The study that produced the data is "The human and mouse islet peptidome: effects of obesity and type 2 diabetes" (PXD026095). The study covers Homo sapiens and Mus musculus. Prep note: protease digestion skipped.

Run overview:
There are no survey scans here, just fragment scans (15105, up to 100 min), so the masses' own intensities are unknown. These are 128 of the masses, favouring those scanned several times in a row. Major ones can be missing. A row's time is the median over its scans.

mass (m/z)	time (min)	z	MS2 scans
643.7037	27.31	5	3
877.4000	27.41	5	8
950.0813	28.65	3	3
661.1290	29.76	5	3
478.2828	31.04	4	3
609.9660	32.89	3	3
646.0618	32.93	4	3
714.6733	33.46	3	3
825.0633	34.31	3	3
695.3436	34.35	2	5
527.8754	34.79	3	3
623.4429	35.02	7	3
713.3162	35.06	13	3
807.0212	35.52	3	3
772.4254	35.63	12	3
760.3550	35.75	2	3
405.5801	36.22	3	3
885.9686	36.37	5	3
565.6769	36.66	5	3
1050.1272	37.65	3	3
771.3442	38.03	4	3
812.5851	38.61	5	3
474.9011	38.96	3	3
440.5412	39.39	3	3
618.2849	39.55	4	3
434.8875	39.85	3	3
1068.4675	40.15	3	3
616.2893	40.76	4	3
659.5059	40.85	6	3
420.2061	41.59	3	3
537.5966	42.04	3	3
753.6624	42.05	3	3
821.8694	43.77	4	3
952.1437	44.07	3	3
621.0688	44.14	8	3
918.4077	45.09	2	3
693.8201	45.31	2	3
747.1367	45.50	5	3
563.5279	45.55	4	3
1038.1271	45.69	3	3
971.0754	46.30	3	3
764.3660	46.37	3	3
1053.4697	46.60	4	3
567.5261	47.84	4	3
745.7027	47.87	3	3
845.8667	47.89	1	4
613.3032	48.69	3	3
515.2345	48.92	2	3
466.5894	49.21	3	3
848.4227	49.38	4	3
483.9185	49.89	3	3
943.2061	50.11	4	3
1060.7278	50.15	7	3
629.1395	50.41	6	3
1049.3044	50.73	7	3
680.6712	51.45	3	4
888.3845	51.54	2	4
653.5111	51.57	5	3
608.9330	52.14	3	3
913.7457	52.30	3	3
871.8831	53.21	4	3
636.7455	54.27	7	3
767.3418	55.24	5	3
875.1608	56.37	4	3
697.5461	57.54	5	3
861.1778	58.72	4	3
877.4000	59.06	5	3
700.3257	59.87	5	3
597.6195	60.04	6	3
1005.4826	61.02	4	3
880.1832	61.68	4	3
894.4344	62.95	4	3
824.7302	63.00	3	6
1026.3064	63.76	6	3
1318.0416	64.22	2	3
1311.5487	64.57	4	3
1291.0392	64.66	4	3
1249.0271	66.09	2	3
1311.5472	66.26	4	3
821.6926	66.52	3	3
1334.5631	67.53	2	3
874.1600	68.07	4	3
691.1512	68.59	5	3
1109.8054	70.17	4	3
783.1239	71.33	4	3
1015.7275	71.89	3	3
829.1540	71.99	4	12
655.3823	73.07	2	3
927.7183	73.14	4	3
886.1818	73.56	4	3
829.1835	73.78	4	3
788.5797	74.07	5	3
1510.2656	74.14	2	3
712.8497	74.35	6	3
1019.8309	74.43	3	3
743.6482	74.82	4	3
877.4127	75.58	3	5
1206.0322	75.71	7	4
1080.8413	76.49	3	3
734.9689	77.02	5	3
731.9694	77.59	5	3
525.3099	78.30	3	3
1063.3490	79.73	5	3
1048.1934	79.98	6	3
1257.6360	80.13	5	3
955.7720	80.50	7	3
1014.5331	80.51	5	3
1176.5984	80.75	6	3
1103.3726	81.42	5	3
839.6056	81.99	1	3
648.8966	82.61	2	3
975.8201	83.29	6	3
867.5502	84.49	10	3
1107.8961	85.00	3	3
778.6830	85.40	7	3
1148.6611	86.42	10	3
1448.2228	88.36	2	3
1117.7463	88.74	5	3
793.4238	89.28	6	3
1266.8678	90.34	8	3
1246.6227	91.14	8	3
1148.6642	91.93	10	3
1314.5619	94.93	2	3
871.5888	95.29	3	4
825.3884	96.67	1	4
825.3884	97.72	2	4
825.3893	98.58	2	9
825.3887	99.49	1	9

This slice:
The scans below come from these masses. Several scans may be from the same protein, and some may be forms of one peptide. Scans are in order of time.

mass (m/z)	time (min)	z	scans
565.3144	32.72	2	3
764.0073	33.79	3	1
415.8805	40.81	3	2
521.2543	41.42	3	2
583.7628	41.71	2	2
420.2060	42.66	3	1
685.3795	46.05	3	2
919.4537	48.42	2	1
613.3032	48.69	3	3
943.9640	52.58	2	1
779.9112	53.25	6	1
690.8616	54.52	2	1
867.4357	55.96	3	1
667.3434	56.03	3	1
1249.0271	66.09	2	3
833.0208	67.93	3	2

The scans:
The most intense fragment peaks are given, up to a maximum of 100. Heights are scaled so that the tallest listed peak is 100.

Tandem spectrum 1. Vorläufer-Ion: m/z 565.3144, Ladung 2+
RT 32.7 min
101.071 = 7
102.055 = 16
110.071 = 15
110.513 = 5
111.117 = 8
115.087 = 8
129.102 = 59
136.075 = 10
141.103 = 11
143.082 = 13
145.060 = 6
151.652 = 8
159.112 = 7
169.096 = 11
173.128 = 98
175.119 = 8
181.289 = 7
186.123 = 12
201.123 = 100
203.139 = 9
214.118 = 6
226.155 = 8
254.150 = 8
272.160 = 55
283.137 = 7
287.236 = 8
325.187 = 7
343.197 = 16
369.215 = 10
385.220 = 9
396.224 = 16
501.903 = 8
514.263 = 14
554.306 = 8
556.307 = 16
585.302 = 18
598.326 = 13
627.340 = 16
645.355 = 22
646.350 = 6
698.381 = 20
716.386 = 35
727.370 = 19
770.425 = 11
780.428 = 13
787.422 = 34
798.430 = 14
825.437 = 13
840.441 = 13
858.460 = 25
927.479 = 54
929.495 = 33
Shortlist:
- SLAAAAGKQELA - almost certain
From: Somatostatin (SST, P61278, Homo sapiens)
Ion assignments:
imm(Q): 101.071
imm(E): 102.055
internal AA-28: 115.087
internal AA: 143.082
a2: 173.128
internal GK: 186.123
b2: 201.123
y2: 203.139
internal AAA: 214.118
b3-18: 254.150
b3: 272.160
b4-18: 325.187
b4: 343.197
y8-18(2+): 385.220
b5-18: 396.224
precursor-18(2+): 556.307
y6-18: 627.340
y6: 645.355
y7-18: 698.381
y7: 716.386
b9-18: 780.428
y8: 787.422
b9: 798.430
y9-18: 840.441
y9: 858.460
b10: 927.479
y10: 929.495

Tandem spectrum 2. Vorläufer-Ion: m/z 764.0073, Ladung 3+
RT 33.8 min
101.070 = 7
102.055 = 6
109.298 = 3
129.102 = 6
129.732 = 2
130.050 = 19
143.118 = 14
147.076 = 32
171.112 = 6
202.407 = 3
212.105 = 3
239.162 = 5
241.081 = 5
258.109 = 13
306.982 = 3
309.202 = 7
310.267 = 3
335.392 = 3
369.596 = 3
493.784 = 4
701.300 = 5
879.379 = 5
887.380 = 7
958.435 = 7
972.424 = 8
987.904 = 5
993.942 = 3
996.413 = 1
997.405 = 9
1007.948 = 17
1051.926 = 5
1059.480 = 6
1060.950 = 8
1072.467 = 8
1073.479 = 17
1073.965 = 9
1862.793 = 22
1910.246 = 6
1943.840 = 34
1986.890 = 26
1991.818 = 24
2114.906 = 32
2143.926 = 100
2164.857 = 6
Shortlist:
- GLQEAAEERESAREEEEAEQ - highly likely
From: Neurosecretory protein VGF (VGF, O15240, Homo sapiens)
Ion assignments:
imm(Q): 101.070
imm(E): 102.055
y1-17: 130.050
a2: 143.118
y1: 147.076
b2: 171.112
y2-18: 258.109
y15-18(2+): 887.380
b17(2+): 972.424
y17-17(2+): 987.904
y17(2+): 996.413
b18(2+): 1007.948
y18-17(2+): 1051.926
b19(2+): 1072.467
y16: 1862.793
b17: 1943.840
y17: 1991.818
b19: 2143.926

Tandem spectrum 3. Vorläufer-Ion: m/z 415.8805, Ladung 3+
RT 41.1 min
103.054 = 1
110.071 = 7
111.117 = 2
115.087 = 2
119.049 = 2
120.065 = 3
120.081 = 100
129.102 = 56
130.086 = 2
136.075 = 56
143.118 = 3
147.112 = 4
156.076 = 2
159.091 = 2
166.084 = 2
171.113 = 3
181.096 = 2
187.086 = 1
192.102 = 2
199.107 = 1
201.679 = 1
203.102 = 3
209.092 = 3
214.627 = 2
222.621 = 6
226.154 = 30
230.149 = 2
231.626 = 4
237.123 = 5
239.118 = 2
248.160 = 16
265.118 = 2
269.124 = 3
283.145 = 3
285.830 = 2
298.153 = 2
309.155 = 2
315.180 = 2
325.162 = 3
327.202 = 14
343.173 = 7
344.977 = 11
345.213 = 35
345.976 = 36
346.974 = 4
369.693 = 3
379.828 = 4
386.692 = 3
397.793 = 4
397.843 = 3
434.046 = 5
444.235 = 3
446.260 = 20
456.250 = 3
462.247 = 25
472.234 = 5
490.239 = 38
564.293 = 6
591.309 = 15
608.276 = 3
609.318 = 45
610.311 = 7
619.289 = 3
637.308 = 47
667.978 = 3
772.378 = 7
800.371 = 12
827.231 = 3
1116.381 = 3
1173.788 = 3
Shortlist:
- ERGFFYTPKT - almost certain
From: Insulin (INS, P01308, Homo sapiens) (or a close relative)
Ion assignments:
y1: 120.065
imm(F): 120.081
imm(Y): 136.075
internal TP-28: 171.113
internal TP-18: 181.096
internal TP: 199.107
y4-18(2+): 214.627
internal PK: 226.154
y2-18: 230.149
internal YT-28: 237.123
y2: 248.160
internal YT: 265.118
b2-17: 269.124
a3: 315.180
b3-18: 325.162
y3-18: 327.202
b3: 343.173
y3: 345.213
y6-18(2+): 369.693
y4: 446.260
a4: 462.247
b4-18: 472.234
b4: 490.239
y5-18: 591.309
y5: 609.318
b5: 637.308
a6: 772.378
b6: 800.371

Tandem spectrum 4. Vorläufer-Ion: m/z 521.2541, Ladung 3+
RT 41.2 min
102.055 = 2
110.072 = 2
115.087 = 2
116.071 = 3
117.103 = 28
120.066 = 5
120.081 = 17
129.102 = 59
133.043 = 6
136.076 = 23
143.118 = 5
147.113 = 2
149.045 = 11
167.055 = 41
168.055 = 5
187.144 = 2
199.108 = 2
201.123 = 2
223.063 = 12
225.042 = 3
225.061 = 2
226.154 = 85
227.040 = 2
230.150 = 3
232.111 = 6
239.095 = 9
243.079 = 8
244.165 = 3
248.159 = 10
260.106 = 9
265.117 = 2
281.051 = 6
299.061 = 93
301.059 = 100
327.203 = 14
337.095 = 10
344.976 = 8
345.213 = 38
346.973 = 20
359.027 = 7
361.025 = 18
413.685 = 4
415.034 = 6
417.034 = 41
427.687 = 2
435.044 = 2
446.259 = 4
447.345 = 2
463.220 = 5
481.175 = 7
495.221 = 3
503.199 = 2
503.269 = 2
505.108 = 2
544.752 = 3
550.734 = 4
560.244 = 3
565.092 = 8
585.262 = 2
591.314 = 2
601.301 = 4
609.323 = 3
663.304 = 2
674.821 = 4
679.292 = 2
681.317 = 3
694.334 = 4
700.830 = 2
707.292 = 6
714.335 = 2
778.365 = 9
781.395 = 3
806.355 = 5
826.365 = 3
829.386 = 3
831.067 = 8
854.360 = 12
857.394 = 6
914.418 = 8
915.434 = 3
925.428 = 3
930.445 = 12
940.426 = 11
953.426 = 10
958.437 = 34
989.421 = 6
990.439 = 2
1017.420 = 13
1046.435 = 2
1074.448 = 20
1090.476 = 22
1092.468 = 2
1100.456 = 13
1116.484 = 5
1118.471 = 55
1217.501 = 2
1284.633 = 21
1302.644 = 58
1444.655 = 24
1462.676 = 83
Relative to scan 3, the neutral mass is about 316.12 Da heavier. Shared peaks include scan 3's y1, y2, y3, y4 and y5. Moved by the same mass: that scan's b4 to 806.355 (b7 here), b5 to 953.426 (b8 here), b6 to 1116.484 (b9 here).
Shortlist:
- VC[+57.0215]GERGFFYTPKT - almost certain
From: Insulin (INS, P01308, Homo sapiens) (or a close relative)
Ion assignments:
y1-18: 102.055
y2-17(2+): 116.071
y1: 120.066
imm(F): 120.081
imm(C(cam)): 133.043
imm(Y): 136.076
y2-18: 230.150
a2: 232.111
y2: 248.159
b2: 260.106
y3-18: 327.203
y3: 345.213
y4: 446.259
internal C[+57.0215]GER: 503.199
y5-18: 591.314
y5: 609.323
a7: 778.365
b7: 806.355
a8: 925.428
b8: 953.426
b9: 1116.484
y11-18: 1284.633
y11: 1302.644
y12-18: 1444.655
y12: 1462.676

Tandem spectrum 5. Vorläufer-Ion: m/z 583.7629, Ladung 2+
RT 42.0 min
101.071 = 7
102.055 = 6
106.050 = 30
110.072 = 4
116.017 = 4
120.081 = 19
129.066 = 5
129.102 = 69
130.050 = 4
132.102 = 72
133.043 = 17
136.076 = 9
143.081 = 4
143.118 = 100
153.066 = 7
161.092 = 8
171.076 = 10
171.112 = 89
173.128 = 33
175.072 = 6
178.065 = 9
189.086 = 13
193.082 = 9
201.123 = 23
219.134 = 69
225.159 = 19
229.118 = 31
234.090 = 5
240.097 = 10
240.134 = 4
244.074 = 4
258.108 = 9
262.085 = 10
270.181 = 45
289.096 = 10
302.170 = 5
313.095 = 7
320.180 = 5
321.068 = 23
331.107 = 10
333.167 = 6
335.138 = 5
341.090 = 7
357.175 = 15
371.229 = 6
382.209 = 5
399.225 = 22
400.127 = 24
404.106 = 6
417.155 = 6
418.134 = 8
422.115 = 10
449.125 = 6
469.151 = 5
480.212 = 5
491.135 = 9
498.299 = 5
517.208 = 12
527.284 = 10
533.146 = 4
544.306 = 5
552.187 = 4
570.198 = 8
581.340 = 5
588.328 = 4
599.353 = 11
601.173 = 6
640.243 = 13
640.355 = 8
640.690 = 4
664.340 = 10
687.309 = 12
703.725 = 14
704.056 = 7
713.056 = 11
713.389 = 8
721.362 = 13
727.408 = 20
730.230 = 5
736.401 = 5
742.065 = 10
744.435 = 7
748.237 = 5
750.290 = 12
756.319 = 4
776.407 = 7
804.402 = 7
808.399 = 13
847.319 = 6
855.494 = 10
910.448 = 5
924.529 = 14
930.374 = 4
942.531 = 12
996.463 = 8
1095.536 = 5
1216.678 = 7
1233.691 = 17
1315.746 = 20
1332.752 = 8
Shortlist:
- GIVEQC[+57.0215]C[+57.0215]TSI - almost certain
From: Insulin (INS, P01308, Homo sapiens)
Ion assignments:
imm(Q): 101.071
imm(E): 102.055
y1: 132.102
imm(C(cam)): 133.043
a2: 143.118
b2: 171.112
y2-18: 201.123
y2: 219.134
b3: 270.181
y3-18: 302.170
y3: 320.180
internal VEQ: 357.175
a4: 371.229
b4: 399.225
internal C[+57.0215]C[+57.0215]T-18: 404.106
internal C[+57.0215]C[+57.0215]T: 422.115
internal QC[+57.0215]C[+57.0215]: 449.125
y4: 480.212
internal VEQC[+57.0215]: 517.208
b5: 527.284
y5: 640.243
b6: 687.309
y6-18: 750.290
b8-18: 930.374

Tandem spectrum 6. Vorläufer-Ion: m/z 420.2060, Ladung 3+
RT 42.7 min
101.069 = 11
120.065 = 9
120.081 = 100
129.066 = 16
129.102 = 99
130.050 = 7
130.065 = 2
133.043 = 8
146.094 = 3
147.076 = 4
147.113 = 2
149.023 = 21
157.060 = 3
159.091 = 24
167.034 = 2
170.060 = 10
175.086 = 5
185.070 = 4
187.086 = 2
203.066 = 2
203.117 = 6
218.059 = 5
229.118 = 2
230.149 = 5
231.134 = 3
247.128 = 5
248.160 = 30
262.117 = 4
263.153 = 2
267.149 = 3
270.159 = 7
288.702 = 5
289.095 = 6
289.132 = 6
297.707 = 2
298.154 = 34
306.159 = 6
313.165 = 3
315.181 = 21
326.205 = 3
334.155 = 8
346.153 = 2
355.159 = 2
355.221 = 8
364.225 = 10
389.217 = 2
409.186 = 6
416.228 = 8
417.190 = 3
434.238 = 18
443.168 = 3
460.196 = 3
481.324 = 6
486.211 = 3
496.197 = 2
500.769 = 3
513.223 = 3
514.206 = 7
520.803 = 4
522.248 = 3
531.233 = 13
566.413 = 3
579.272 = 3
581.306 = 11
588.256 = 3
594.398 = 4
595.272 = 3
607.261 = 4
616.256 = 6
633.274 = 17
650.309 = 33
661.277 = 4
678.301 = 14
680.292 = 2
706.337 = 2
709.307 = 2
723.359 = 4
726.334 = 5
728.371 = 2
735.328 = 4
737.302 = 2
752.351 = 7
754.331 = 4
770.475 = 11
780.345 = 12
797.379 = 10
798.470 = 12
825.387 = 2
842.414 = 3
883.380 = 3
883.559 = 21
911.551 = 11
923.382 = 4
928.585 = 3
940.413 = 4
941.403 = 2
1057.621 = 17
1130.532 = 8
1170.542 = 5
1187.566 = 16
Shortlist:
- AGC[+57.0215]KNFFWKT - almost certain
From: Somatostatin (SST, P61278, Homo sapiens)
Ion assignments:
a2: 101.069
y1: 120.065
imm(F): 120.081
b2: 129.066
imm(C(cam)): 133.043
imm(W): 159.091
y2-18: 230.149
y2-17: 231.134
y2: 248.160
b3: 289.095
internal GC[+57.0215]K: 346.153
internal NFF: 409.186
y3-18: 416.228
b4: 417.190
y3: 434.238
internal GC[+57.0215]KN: 460.196
b5-18: 513.223
b5-17: 514.206
b5: 531.233
y4: 581.306
a6: 650.309
b6-17: 661.277
b6: 678.301
y5: 728.371
y6: 842.414
y8: 1130.532
y9-17: 1170.542
y9: 1187.566

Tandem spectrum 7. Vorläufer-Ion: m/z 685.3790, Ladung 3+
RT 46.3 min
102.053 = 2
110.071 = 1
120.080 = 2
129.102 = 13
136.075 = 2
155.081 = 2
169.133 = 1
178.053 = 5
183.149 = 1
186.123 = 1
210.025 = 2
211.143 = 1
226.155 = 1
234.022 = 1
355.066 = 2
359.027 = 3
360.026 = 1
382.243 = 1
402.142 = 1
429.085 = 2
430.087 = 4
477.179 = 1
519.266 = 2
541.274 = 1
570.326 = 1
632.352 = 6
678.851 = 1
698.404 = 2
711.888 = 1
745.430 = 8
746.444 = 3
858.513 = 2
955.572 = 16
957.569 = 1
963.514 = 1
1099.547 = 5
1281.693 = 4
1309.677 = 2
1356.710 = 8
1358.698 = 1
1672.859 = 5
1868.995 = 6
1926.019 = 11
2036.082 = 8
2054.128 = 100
Shortlist:
- KGPVSTKPGSC[+57.0215]PIILIRC[+57.0215]A - almost certain
From: Elafin (PI3, P19957, Homo sapiens)
Ion assignments:
b2: 186.123
b4: 382.243
internal PGSC[+57.0215]: 402.142
y4: 519.266
b11-18(2+): 541.274
b6: 570.326
y5: 632.352
y12(2+): 678.851
b7: 698.404
b14(2+): 711.888
y6: 745.430
y7: 858.513
y8: 955.572
y18(2+): 963.514
b11: 1099.547
a13: 1281.693
b13: 1309.677
y12: 1356.710
y15: 1672.859
y17: 1868.995
y18: 1926.019

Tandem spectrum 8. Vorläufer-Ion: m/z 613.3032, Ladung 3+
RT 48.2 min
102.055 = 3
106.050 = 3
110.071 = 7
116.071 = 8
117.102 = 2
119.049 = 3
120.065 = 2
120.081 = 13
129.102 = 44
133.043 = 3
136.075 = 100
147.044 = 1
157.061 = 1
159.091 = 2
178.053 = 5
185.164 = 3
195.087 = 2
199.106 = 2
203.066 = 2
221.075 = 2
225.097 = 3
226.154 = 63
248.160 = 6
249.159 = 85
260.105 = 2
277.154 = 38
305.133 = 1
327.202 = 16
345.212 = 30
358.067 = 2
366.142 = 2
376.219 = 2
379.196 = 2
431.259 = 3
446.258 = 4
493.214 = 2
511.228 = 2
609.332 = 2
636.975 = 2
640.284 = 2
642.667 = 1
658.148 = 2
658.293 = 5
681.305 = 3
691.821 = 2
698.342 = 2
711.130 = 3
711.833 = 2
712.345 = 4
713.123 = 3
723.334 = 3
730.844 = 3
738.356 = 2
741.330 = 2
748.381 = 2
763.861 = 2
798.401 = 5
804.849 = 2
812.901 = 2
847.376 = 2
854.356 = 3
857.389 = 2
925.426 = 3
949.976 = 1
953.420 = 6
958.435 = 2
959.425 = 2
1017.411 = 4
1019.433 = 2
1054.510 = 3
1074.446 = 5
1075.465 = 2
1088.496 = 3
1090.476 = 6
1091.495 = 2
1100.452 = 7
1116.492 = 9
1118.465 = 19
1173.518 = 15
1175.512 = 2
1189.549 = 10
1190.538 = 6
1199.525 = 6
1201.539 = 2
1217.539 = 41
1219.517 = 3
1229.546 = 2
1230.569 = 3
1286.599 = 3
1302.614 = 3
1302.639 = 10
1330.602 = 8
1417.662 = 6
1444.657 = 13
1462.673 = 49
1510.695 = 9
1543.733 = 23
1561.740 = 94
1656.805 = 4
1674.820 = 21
Compared with scan 4, the neutral mass is about 276.15 Da heavier. Recurring here: scan 4's y1, y2, y3, y4, y11 and y12.
Shortlist:
- YLVC[+57.0215]GERGFFYTPKT - almost certain
From: Insulin (INS, P01308, Homo sapiens) (or a close relative)
Ion assignments:
y1-18: 102.055
y2-17(2+): 116.071
y1: 120.065
imm(F): 120.081
imm(C(cam)): 133.043
imm(Y): 136.075
internal TP: 199.106
internal PK: 226.154
y2: 248.160
a2: 249.159
internal VC[+57.0215]: 260.105
b2: 277.154
y3-18: 327.202
y3: 345.212
b3: 376.219
y4: 446.258
y12-17(2+): 723.334
y11: 1302.639
y12-18: 1444.657
y12: 1462.673
y13-18: 1543.733
y13: 1561.740
y14-18: 1656.805
y14: 1674.820

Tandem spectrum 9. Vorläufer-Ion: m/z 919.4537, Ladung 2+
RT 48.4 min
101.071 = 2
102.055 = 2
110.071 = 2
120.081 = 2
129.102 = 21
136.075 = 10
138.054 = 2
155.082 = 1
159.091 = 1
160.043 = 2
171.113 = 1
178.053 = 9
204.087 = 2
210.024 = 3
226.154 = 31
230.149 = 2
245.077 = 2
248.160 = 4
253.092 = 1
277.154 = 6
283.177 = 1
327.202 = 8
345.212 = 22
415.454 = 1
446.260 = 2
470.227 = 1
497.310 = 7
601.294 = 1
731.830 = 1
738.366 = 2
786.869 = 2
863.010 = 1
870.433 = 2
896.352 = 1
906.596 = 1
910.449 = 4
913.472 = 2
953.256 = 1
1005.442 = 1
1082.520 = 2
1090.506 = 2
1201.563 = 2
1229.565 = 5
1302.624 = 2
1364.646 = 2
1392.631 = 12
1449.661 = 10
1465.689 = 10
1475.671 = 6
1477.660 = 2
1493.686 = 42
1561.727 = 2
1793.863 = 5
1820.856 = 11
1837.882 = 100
The same neutral mass as scan 8, in a different charge state and at about the same time. Shared peaks include that scan's b2, y2, y3, y4, y11 and y13.
Shortlist:
- YLVC[+57.0215]GERGFFYTPKT - almost certain
From: Insulin (INS, P01308, Homo sapiens) (or a close relative)
Ion assignments:
y1-18: 102.055
imm(F): 120.081
imm(Y): 136.075
y2-18: 230.149
y2: 248.160
b2: 277.154
y3-18: 327.202
y3: 345.212
y4: 446.260
y12(2+): 731.830
b13-18(2+): 786.869
precursor-18(2+): 910.449
b9: 1082.520
b10: 1229.565
y11: 1302.624
a11: 1364.646
b11: 1392.631
a12: 1465.689
b12-18: 1475.671
b12: 1493.686
y13: 1561.727
precursor: 1837.882

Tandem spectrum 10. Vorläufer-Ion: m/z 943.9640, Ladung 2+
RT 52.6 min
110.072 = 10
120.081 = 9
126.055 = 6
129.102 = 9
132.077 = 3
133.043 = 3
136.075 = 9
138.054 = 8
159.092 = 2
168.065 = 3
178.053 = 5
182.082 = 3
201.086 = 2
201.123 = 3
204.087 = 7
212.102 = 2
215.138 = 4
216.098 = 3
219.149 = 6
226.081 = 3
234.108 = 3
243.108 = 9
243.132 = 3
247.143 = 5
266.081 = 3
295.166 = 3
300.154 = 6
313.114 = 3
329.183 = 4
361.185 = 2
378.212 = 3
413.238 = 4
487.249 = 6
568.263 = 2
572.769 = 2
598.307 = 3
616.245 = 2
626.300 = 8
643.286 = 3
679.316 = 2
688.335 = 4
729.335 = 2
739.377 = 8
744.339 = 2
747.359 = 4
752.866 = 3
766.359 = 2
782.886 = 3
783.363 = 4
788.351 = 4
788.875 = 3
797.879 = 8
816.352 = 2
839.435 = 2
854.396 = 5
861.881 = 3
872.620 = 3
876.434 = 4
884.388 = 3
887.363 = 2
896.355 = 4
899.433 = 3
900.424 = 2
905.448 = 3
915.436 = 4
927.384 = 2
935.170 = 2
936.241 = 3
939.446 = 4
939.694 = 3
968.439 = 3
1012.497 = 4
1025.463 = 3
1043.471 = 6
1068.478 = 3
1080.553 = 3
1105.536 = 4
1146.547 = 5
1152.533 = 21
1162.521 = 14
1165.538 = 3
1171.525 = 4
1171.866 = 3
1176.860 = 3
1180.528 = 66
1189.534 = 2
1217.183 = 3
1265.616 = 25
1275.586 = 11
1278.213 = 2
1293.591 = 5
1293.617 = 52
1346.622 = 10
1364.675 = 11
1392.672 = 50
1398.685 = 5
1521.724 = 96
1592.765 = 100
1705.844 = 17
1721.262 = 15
Shortlist:
- FVNQHLC[+57.0215]GSHLVEALY - almost certain
From: Insulin (INS, P01308, Homo sapiens) (or a close relative)
Ion assignments:
imm(H): 110.072
imm(F): 120.081
imm(C(cam)): 133.043
imm(Y): 136.075
y1: 182.082
internal EA: 201.086
a2: 219.149
internal NQ: 243.108
b2: 247.143
y2: 295.166
internal VEA: 300.154
b3: 361.185
internal LVEA: 413.238
a5: 598.307
b5: 626.300
b12-17(2+): 688.335
b6: 739.377
b13-17(2+): 752.866
b7: 899.433
b9-18: 1025.463
b9: 1043.471
a10: 1152.533
b10-18: 1162.521
b10: 1180.528
a11: 1265.616
b11-18: 1275.586
b11: 1293.617
b12: 1392.672
y12: 1398.685
b13: 1521.724
b14: 1592.765
b15: 1705.844

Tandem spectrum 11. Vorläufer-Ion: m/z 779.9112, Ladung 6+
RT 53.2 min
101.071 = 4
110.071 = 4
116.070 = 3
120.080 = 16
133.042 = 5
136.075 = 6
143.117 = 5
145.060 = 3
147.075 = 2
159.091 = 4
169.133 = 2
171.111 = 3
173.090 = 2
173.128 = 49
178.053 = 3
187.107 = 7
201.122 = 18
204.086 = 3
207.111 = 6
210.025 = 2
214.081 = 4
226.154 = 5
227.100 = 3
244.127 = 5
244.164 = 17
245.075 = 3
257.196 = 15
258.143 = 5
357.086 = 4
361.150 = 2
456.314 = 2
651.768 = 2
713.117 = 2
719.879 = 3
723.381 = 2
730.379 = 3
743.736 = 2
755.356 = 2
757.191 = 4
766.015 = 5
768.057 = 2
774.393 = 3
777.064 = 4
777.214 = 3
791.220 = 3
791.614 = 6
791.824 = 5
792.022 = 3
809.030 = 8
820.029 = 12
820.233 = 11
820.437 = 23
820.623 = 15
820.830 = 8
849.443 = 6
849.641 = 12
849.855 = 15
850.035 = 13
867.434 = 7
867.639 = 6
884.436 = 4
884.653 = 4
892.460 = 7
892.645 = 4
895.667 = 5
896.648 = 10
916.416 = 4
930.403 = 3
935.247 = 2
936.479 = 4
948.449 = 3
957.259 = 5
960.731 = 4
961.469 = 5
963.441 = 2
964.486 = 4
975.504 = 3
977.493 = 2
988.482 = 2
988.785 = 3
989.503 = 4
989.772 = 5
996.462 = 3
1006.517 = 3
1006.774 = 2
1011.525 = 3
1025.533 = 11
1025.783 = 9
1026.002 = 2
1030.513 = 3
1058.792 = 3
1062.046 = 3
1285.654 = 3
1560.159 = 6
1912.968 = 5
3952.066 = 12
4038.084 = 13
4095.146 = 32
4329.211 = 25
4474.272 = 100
Shortlist: unknown

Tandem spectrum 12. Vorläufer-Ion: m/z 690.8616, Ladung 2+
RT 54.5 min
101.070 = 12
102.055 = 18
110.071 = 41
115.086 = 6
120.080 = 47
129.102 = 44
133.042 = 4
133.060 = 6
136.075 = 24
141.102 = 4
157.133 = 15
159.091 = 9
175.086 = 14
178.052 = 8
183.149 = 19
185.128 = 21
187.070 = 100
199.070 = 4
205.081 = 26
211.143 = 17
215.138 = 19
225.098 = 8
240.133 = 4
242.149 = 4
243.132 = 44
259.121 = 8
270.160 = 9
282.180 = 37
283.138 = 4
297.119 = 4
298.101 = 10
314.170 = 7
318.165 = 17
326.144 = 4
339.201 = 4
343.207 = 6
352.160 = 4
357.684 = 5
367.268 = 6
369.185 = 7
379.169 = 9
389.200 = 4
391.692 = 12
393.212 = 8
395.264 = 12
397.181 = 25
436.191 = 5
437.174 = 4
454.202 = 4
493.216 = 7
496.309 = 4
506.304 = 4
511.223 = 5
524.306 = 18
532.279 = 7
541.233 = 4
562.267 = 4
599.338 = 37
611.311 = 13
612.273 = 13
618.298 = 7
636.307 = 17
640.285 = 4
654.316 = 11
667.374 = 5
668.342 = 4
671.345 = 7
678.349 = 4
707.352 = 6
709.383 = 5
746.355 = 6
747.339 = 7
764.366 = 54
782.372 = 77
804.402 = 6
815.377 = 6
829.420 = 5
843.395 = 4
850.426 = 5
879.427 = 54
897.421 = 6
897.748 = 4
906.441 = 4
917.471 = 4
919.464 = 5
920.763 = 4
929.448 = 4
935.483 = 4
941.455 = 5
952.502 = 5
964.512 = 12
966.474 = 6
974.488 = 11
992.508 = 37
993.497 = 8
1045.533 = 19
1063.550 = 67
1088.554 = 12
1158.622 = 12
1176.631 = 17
Shortlist:
- GGGPGAGSLQPLALEG - almost certain
From: Insulin (INS, P01308, Homo sapiens)
Ion assignments:
imm(Q): 101.070
imm(E): 102.055
internal LA-28: 157.133
internal PL-28: 183.149
internal LA: 185.128
y2-18: 187.070
y2: 205.081
internal PL: 211.143
internal LE-28: 215.138
internal LQ: 242.149
internal LE: 243.132
internal PLA: 282.180
internal GPGA: 283.138
internal ALE: 314.170
y3: 318.165
b5: 326.144
internal LQP: 339.201
a6: 369.185
b6-18: 379.169
y4: 389.200
internal PLAL: 395.264
b6: 397.181
b7-18: 436.191
b7: 454.202
internal PLALE: 524.306
b8: 541.233
y6: 599.338
b9-18: 636.307
b9: 654.316
y7-18: 709.383
b10-18: 764.366
b10: 782.372
b11: 879.427
a12: 964.512
b12: 992.508
b13-18: 1045.533
b13: 1063.550
b14-18: 1158.622
b14: 1176.631

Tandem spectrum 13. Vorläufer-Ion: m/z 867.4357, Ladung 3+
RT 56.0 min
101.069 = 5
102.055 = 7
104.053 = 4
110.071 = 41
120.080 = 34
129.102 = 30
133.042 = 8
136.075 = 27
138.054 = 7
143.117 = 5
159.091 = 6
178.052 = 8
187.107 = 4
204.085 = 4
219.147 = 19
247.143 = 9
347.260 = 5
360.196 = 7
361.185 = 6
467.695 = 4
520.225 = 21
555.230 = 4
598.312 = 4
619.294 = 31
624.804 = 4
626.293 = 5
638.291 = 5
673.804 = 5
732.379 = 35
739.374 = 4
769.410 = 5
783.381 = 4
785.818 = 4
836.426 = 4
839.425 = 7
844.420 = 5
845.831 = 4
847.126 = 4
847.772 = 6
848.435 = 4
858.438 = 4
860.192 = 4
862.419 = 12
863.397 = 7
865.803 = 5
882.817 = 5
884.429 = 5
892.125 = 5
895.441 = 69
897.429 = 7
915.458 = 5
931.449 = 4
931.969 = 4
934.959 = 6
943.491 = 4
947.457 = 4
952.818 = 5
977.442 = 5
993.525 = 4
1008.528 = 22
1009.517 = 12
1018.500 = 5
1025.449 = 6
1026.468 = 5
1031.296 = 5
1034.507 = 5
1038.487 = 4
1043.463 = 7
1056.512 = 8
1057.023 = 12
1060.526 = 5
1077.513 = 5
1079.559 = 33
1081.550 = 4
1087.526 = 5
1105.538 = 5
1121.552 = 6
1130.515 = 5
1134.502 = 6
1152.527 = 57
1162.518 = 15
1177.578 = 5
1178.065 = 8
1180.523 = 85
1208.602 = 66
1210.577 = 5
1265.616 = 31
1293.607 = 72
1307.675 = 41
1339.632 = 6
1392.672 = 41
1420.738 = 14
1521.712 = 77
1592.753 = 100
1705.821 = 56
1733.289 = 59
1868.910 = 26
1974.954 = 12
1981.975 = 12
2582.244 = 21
Compared with scan 10, the neutral mass is about 713.37 Da heavier. Shared peaks include that scan's b6, b9, b10, b11, b12, b13, b14 and b15. Shifted by that mass: that scan's y1 to 895.441 (y7 here), y2 to 1008.528 (y8 here).
Shortlist:
- FVNQHLC[+57.0215]GSHLVEALYLVC[+57.0215]GER-[-0.9840] - almost certain
From: Insulin (INS, P01308, Homo sapiens) (or a close relative)
Ion assignments:
imm(Q): 101.069
imm(E): 102.055
imm(H): 110.071
imm(F): 120.080
imm(C(cam)): 133.042
imm(Y): 136.075
a2: 219.147
b2: 247.143
y3: 360.196
b3: 361.185
y4: 520.225
y5: 619.294
b5: 626.293
y6: 732.379
b6: 739.374
b15-18(2+): 844.420
y7: 895.441
y16(2+): 931.449
b16(2+): 934.959
y8: 1008.528
b9-18: 1025.449
b9: 1043.463
y18(2+): 1056.512
y18(2+) iso1: 1057.023
y9: 1079.559
a10: 1152.527
b10-18: 1162.518
y20(2+): 1177.578
b10: 1180.523
y10: 1208.602
a11: 1265.616
b11: 1293.607
y11: 1307.675
b12: 1392.672
y12: 1420.738
b13: 1521.712
b14: 1592.753
b15: 1705.821
b16: 1868.910
y17: 1974.954
b17: 1981.975

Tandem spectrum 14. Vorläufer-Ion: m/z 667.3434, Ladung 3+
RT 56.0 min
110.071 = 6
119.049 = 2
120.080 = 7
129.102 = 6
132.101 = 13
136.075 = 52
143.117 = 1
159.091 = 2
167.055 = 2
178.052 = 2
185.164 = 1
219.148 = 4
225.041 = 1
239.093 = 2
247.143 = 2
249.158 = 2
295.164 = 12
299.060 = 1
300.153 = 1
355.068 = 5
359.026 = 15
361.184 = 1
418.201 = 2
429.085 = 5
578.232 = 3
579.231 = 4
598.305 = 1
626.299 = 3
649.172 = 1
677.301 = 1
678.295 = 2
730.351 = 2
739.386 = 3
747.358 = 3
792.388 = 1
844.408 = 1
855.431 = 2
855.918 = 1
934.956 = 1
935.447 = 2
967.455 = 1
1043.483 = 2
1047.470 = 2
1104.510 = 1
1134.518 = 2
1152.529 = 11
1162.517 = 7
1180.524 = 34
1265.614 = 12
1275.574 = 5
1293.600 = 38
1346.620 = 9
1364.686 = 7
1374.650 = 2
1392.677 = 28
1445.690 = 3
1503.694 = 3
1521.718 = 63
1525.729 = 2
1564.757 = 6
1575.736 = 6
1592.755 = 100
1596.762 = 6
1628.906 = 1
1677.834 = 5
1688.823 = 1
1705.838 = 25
Against scan 10, the neutral mass is about 113.09 Da heavier. Shared peaks include scan 10's b5, b6, b10, b11, b12, b13, b14 and b15.
Shortlist:
- FVNQHLC[+57.0215]GSHLVEALYL - almost certain
From: Insulin (INS, P01308, Homo sapiens) (or a close relative)
Ion assignments:
imm(H): 110.071
imm(F): 120.080
y1: 132.101
imm(Y): 136.075
a2: 219.148
b2: 247.143
y2: 295.164
internal VEA: 300.153
b3: 361.184
a5: 598.305
b5: 626.299
b6: 739.386
b16(2+): 934.956
a10: 1152.529
b10-18: 1162.517
b10: 1180.524
a11: 1265.614
b11: 1293.600
a12: 1364.686
b12: 1392.677
b13: 1521.718
a14: 1564.757
b14-17: 1575.736
b14: 1592.755
a15: 1677.834
b15-17: 1688.823
b15: 1705.838

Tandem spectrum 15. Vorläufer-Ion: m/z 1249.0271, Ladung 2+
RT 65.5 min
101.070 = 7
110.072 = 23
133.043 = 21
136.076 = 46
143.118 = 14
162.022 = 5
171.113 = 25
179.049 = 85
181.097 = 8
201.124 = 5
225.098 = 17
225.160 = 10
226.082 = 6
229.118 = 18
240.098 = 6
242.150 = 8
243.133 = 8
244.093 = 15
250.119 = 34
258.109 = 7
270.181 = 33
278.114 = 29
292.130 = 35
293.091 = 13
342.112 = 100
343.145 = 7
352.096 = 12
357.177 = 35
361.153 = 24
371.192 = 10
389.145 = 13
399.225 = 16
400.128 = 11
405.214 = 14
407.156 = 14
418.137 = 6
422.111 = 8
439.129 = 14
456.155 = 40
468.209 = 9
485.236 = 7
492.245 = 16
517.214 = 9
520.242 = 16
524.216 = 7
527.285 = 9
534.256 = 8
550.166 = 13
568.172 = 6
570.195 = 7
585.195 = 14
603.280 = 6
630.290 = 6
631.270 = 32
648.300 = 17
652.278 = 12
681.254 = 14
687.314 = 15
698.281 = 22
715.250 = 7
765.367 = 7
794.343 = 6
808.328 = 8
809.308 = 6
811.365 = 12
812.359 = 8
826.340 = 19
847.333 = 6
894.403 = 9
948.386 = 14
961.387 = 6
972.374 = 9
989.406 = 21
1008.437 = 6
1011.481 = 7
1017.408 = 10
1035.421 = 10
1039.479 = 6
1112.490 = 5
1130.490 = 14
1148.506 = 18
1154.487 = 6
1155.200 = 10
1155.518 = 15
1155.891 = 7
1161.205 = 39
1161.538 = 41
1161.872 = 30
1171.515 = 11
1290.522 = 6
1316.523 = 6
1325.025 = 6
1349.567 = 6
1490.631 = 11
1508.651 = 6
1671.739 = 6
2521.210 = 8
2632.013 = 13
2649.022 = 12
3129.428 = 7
Compared with scan 5, this peptide measures about 1330.53 Da heavier. Shared peaks include scan 5's b2, b3, b4, b5 and b6.
Shortlist:
- GIVEQC[+57.0215]C[+57.0215]TSIC[+57.0215]SLYQLENYC[+57.0215] - almost certain
From: Insulin (INS, P01308, Homo sapiens)
Ion assignments:
imm(Q): 101.070
imm(C(cam)): 133.043
imm(Y): 136.076
a2: 143.118
b2: 171.113
y1: 179.049
internal SI: 201.124
internal EN-18: 226.082
internal VE: 229.118
internal EQ-18: 240.098
internal QL: 242.150
internal LE: 243.133
internal EN: 244.093
internal NY-28: 250.119
internal EQ: 258.109
b3: 270.181
internal NY: 278.114
internal YQ: 292.130
y2: 342.112
internal SIC[+57.0215]-18: 343.145
internal VEQ: 357.177
internal SIC[+57.0215]: 361.153
internal QLE: 371.192
internal ENY-18: 389.145
b4: 399.225
internal EQC[+57.0215]-18: 400.128
internal LYQ: 405.214
internal ENY: 407.156
internal EQC[+57.0215]: 418.137
y3-17: 439.129
y3: 456.155
internal QLEN: 485.236
internal SLYQ: 492.245
internal LENY: 520.242
internal C[+57.0215]SLY: 524.216
b5: 527.285
internal YQLE: 534.256
y4-17: 568.172
y4: 585.195
y5-17: 681.254
b6: 687.314
y5: 698.281
y6-18: 808.328
y6-17: 809.308
y6: 826.340
b7: 847.333
b8: 948.386
y7-17: 972.374
y7: 989.406
b9-18: 1017.408
b9: 1035.421
b10-18: 1130.490
b10: 1148.506
y9-18: 1171.515
b11-18: 1290.522
y10: 1349.567
b13-18: 1490.631
b13: 1508.651
b14: 1671.739

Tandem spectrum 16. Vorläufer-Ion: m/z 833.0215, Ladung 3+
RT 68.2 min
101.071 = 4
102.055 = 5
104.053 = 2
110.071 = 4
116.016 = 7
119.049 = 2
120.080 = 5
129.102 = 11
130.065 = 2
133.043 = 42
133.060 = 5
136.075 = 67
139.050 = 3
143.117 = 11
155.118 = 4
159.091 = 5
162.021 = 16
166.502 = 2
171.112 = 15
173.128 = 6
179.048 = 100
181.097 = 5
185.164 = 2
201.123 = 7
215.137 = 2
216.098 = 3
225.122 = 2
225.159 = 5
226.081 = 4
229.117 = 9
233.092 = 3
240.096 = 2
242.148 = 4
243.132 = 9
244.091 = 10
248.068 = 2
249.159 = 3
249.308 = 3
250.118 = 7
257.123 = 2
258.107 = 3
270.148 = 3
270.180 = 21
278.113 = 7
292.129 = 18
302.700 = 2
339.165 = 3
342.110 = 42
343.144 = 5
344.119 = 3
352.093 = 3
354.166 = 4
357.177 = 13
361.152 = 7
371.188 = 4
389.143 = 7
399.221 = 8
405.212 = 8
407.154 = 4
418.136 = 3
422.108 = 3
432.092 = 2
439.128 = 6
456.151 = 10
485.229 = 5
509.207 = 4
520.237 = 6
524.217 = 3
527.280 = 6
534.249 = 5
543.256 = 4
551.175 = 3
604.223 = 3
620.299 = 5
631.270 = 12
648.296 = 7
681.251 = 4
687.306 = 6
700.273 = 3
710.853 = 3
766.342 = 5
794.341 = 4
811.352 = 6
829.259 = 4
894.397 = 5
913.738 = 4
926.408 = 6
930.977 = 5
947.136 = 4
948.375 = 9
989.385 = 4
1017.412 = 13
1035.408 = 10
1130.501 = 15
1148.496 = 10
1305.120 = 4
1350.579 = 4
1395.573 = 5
The same neutral mass as scan 15, in a different charge state, but 3 min later. The peaks in common include that scan's b6, b8, b9, b10, y1, y2, y3 and y7.
Shortlist:
- GIVEQC[+57.0215]C[+57.0215]TSIC[+57.0215]SLYQLENYC[+57.0215] - almost certain
From: Insulin (INS, P01308, Homo sapiens)
Ion assignments:
imm(Q): 101.071
imm(E): 102.055
imm(C(cam)): 133.043
imm(Y): 136.075
a2: 143.117
b2: 171.112
internal SI-28: 173.128
y1: 179.048
internal SI: 201.123
internal LE-28: 215.137
internal EN-28: 216.098
internal LE-18: 225.122
internal EN-18: 226.081
internal VE: 229.117
internal EQ-18: 240.096
internal QL: 242.148
internal LE: 243.132
internal EN: 244.091
internal C[+57.0215]S: 248.068
internal NY-28: 250.118
internal EQ: 258.107
b3: 270.180
internal NY: 278.113
internal YQ: 292.129
internal VEQ-18: 339.165
y2: 342.110
internal SIC[+57.0215]-18: 343.144
internal VEQ: 357.177
internal SIC[+57.0215]: 361.152
internal QLE: 371.188
internal ENY-18: 389.143
b4: 399.221
internal LYQ: 405.212
internal ENY: 407.154
internal EQC[+57.0215]: 418.136
y3-17: 439.128
y3: 456.151
internal QLEN: 485.229
internal LENY: 520.237
internal C[+57.0215]SLY: 524.217
b5: 527.280
internal YQLE: 534.249
y5-17: 681.251
b6: 687.306
b8: 948.375
y7: 989.385
b9-18: 1017.412
b9: 1035.408
b10-18: 1130.501
b10: 1148.496
b12: 1395.573

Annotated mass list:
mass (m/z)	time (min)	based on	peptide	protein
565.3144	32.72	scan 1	SLAAAAGKQELA	SST
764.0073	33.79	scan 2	GLQEAAEERESAREEEEAEQ	VGF
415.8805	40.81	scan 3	ERGFFYTPKT	INS (or a close relative)
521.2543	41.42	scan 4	VC[+57.0215]GERGFFYTPKT	INS (or a close relative)
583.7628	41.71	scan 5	GIVEQC[+57.0215]C[+57.0215]TSI	INS
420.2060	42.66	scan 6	AGC[+57.0215]KNFFWKT	SST
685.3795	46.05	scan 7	KGPVSTKPGSC[+57.0215]PIILIRC[+57.0215]A	PI3
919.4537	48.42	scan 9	YLVC[+57.0215]GERGFFYTPKT	INS (or a close relative)
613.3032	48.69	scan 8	YLVC[+57.0215]GERGFFYTPKT	INS (or a close relative)
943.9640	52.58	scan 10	FVNQHLC[+57.0215]GSHLVEALY	INS (or a close relative)
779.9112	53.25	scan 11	no label	-
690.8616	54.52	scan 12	GGGPGAGSLQPLALEG	INS
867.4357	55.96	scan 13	FVNQHLC[+57.0215]GSHLVEALYLVC[+57.0215]GER-[-0.9840]	INS (or a close relative)
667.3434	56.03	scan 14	FVNQHLC[+57.0215]GSHLVEALYL	INS (or a close relative)
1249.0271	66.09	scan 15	GIVEQC[+57.0215]C[+57.0215]TSIC[+57.0215]SLYQLENYC[+57.0215]	INS
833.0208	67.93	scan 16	GIVEQC[+57.0215]C[+57.0215]TSIC[+57.0215]SLYQLENYC[+57.0215]	INS

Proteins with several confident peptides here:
- Scans 1 and 6: 2 peptides of Somatostatin (SST, P61278, Homo sapiens). These scans cover residues 38-49 and 103-112 of its 116 residues.
- Scans 3, 4, 5, 8, 9, 10, 12, 13, 14, 15 and 16: 9 peptides of Insulin (INS, P01308, Homo sapiens). These scans cover residues 25-54, 69-84 and 90-109 of its 110 residues. 6 of the peptides could also come from a close relative.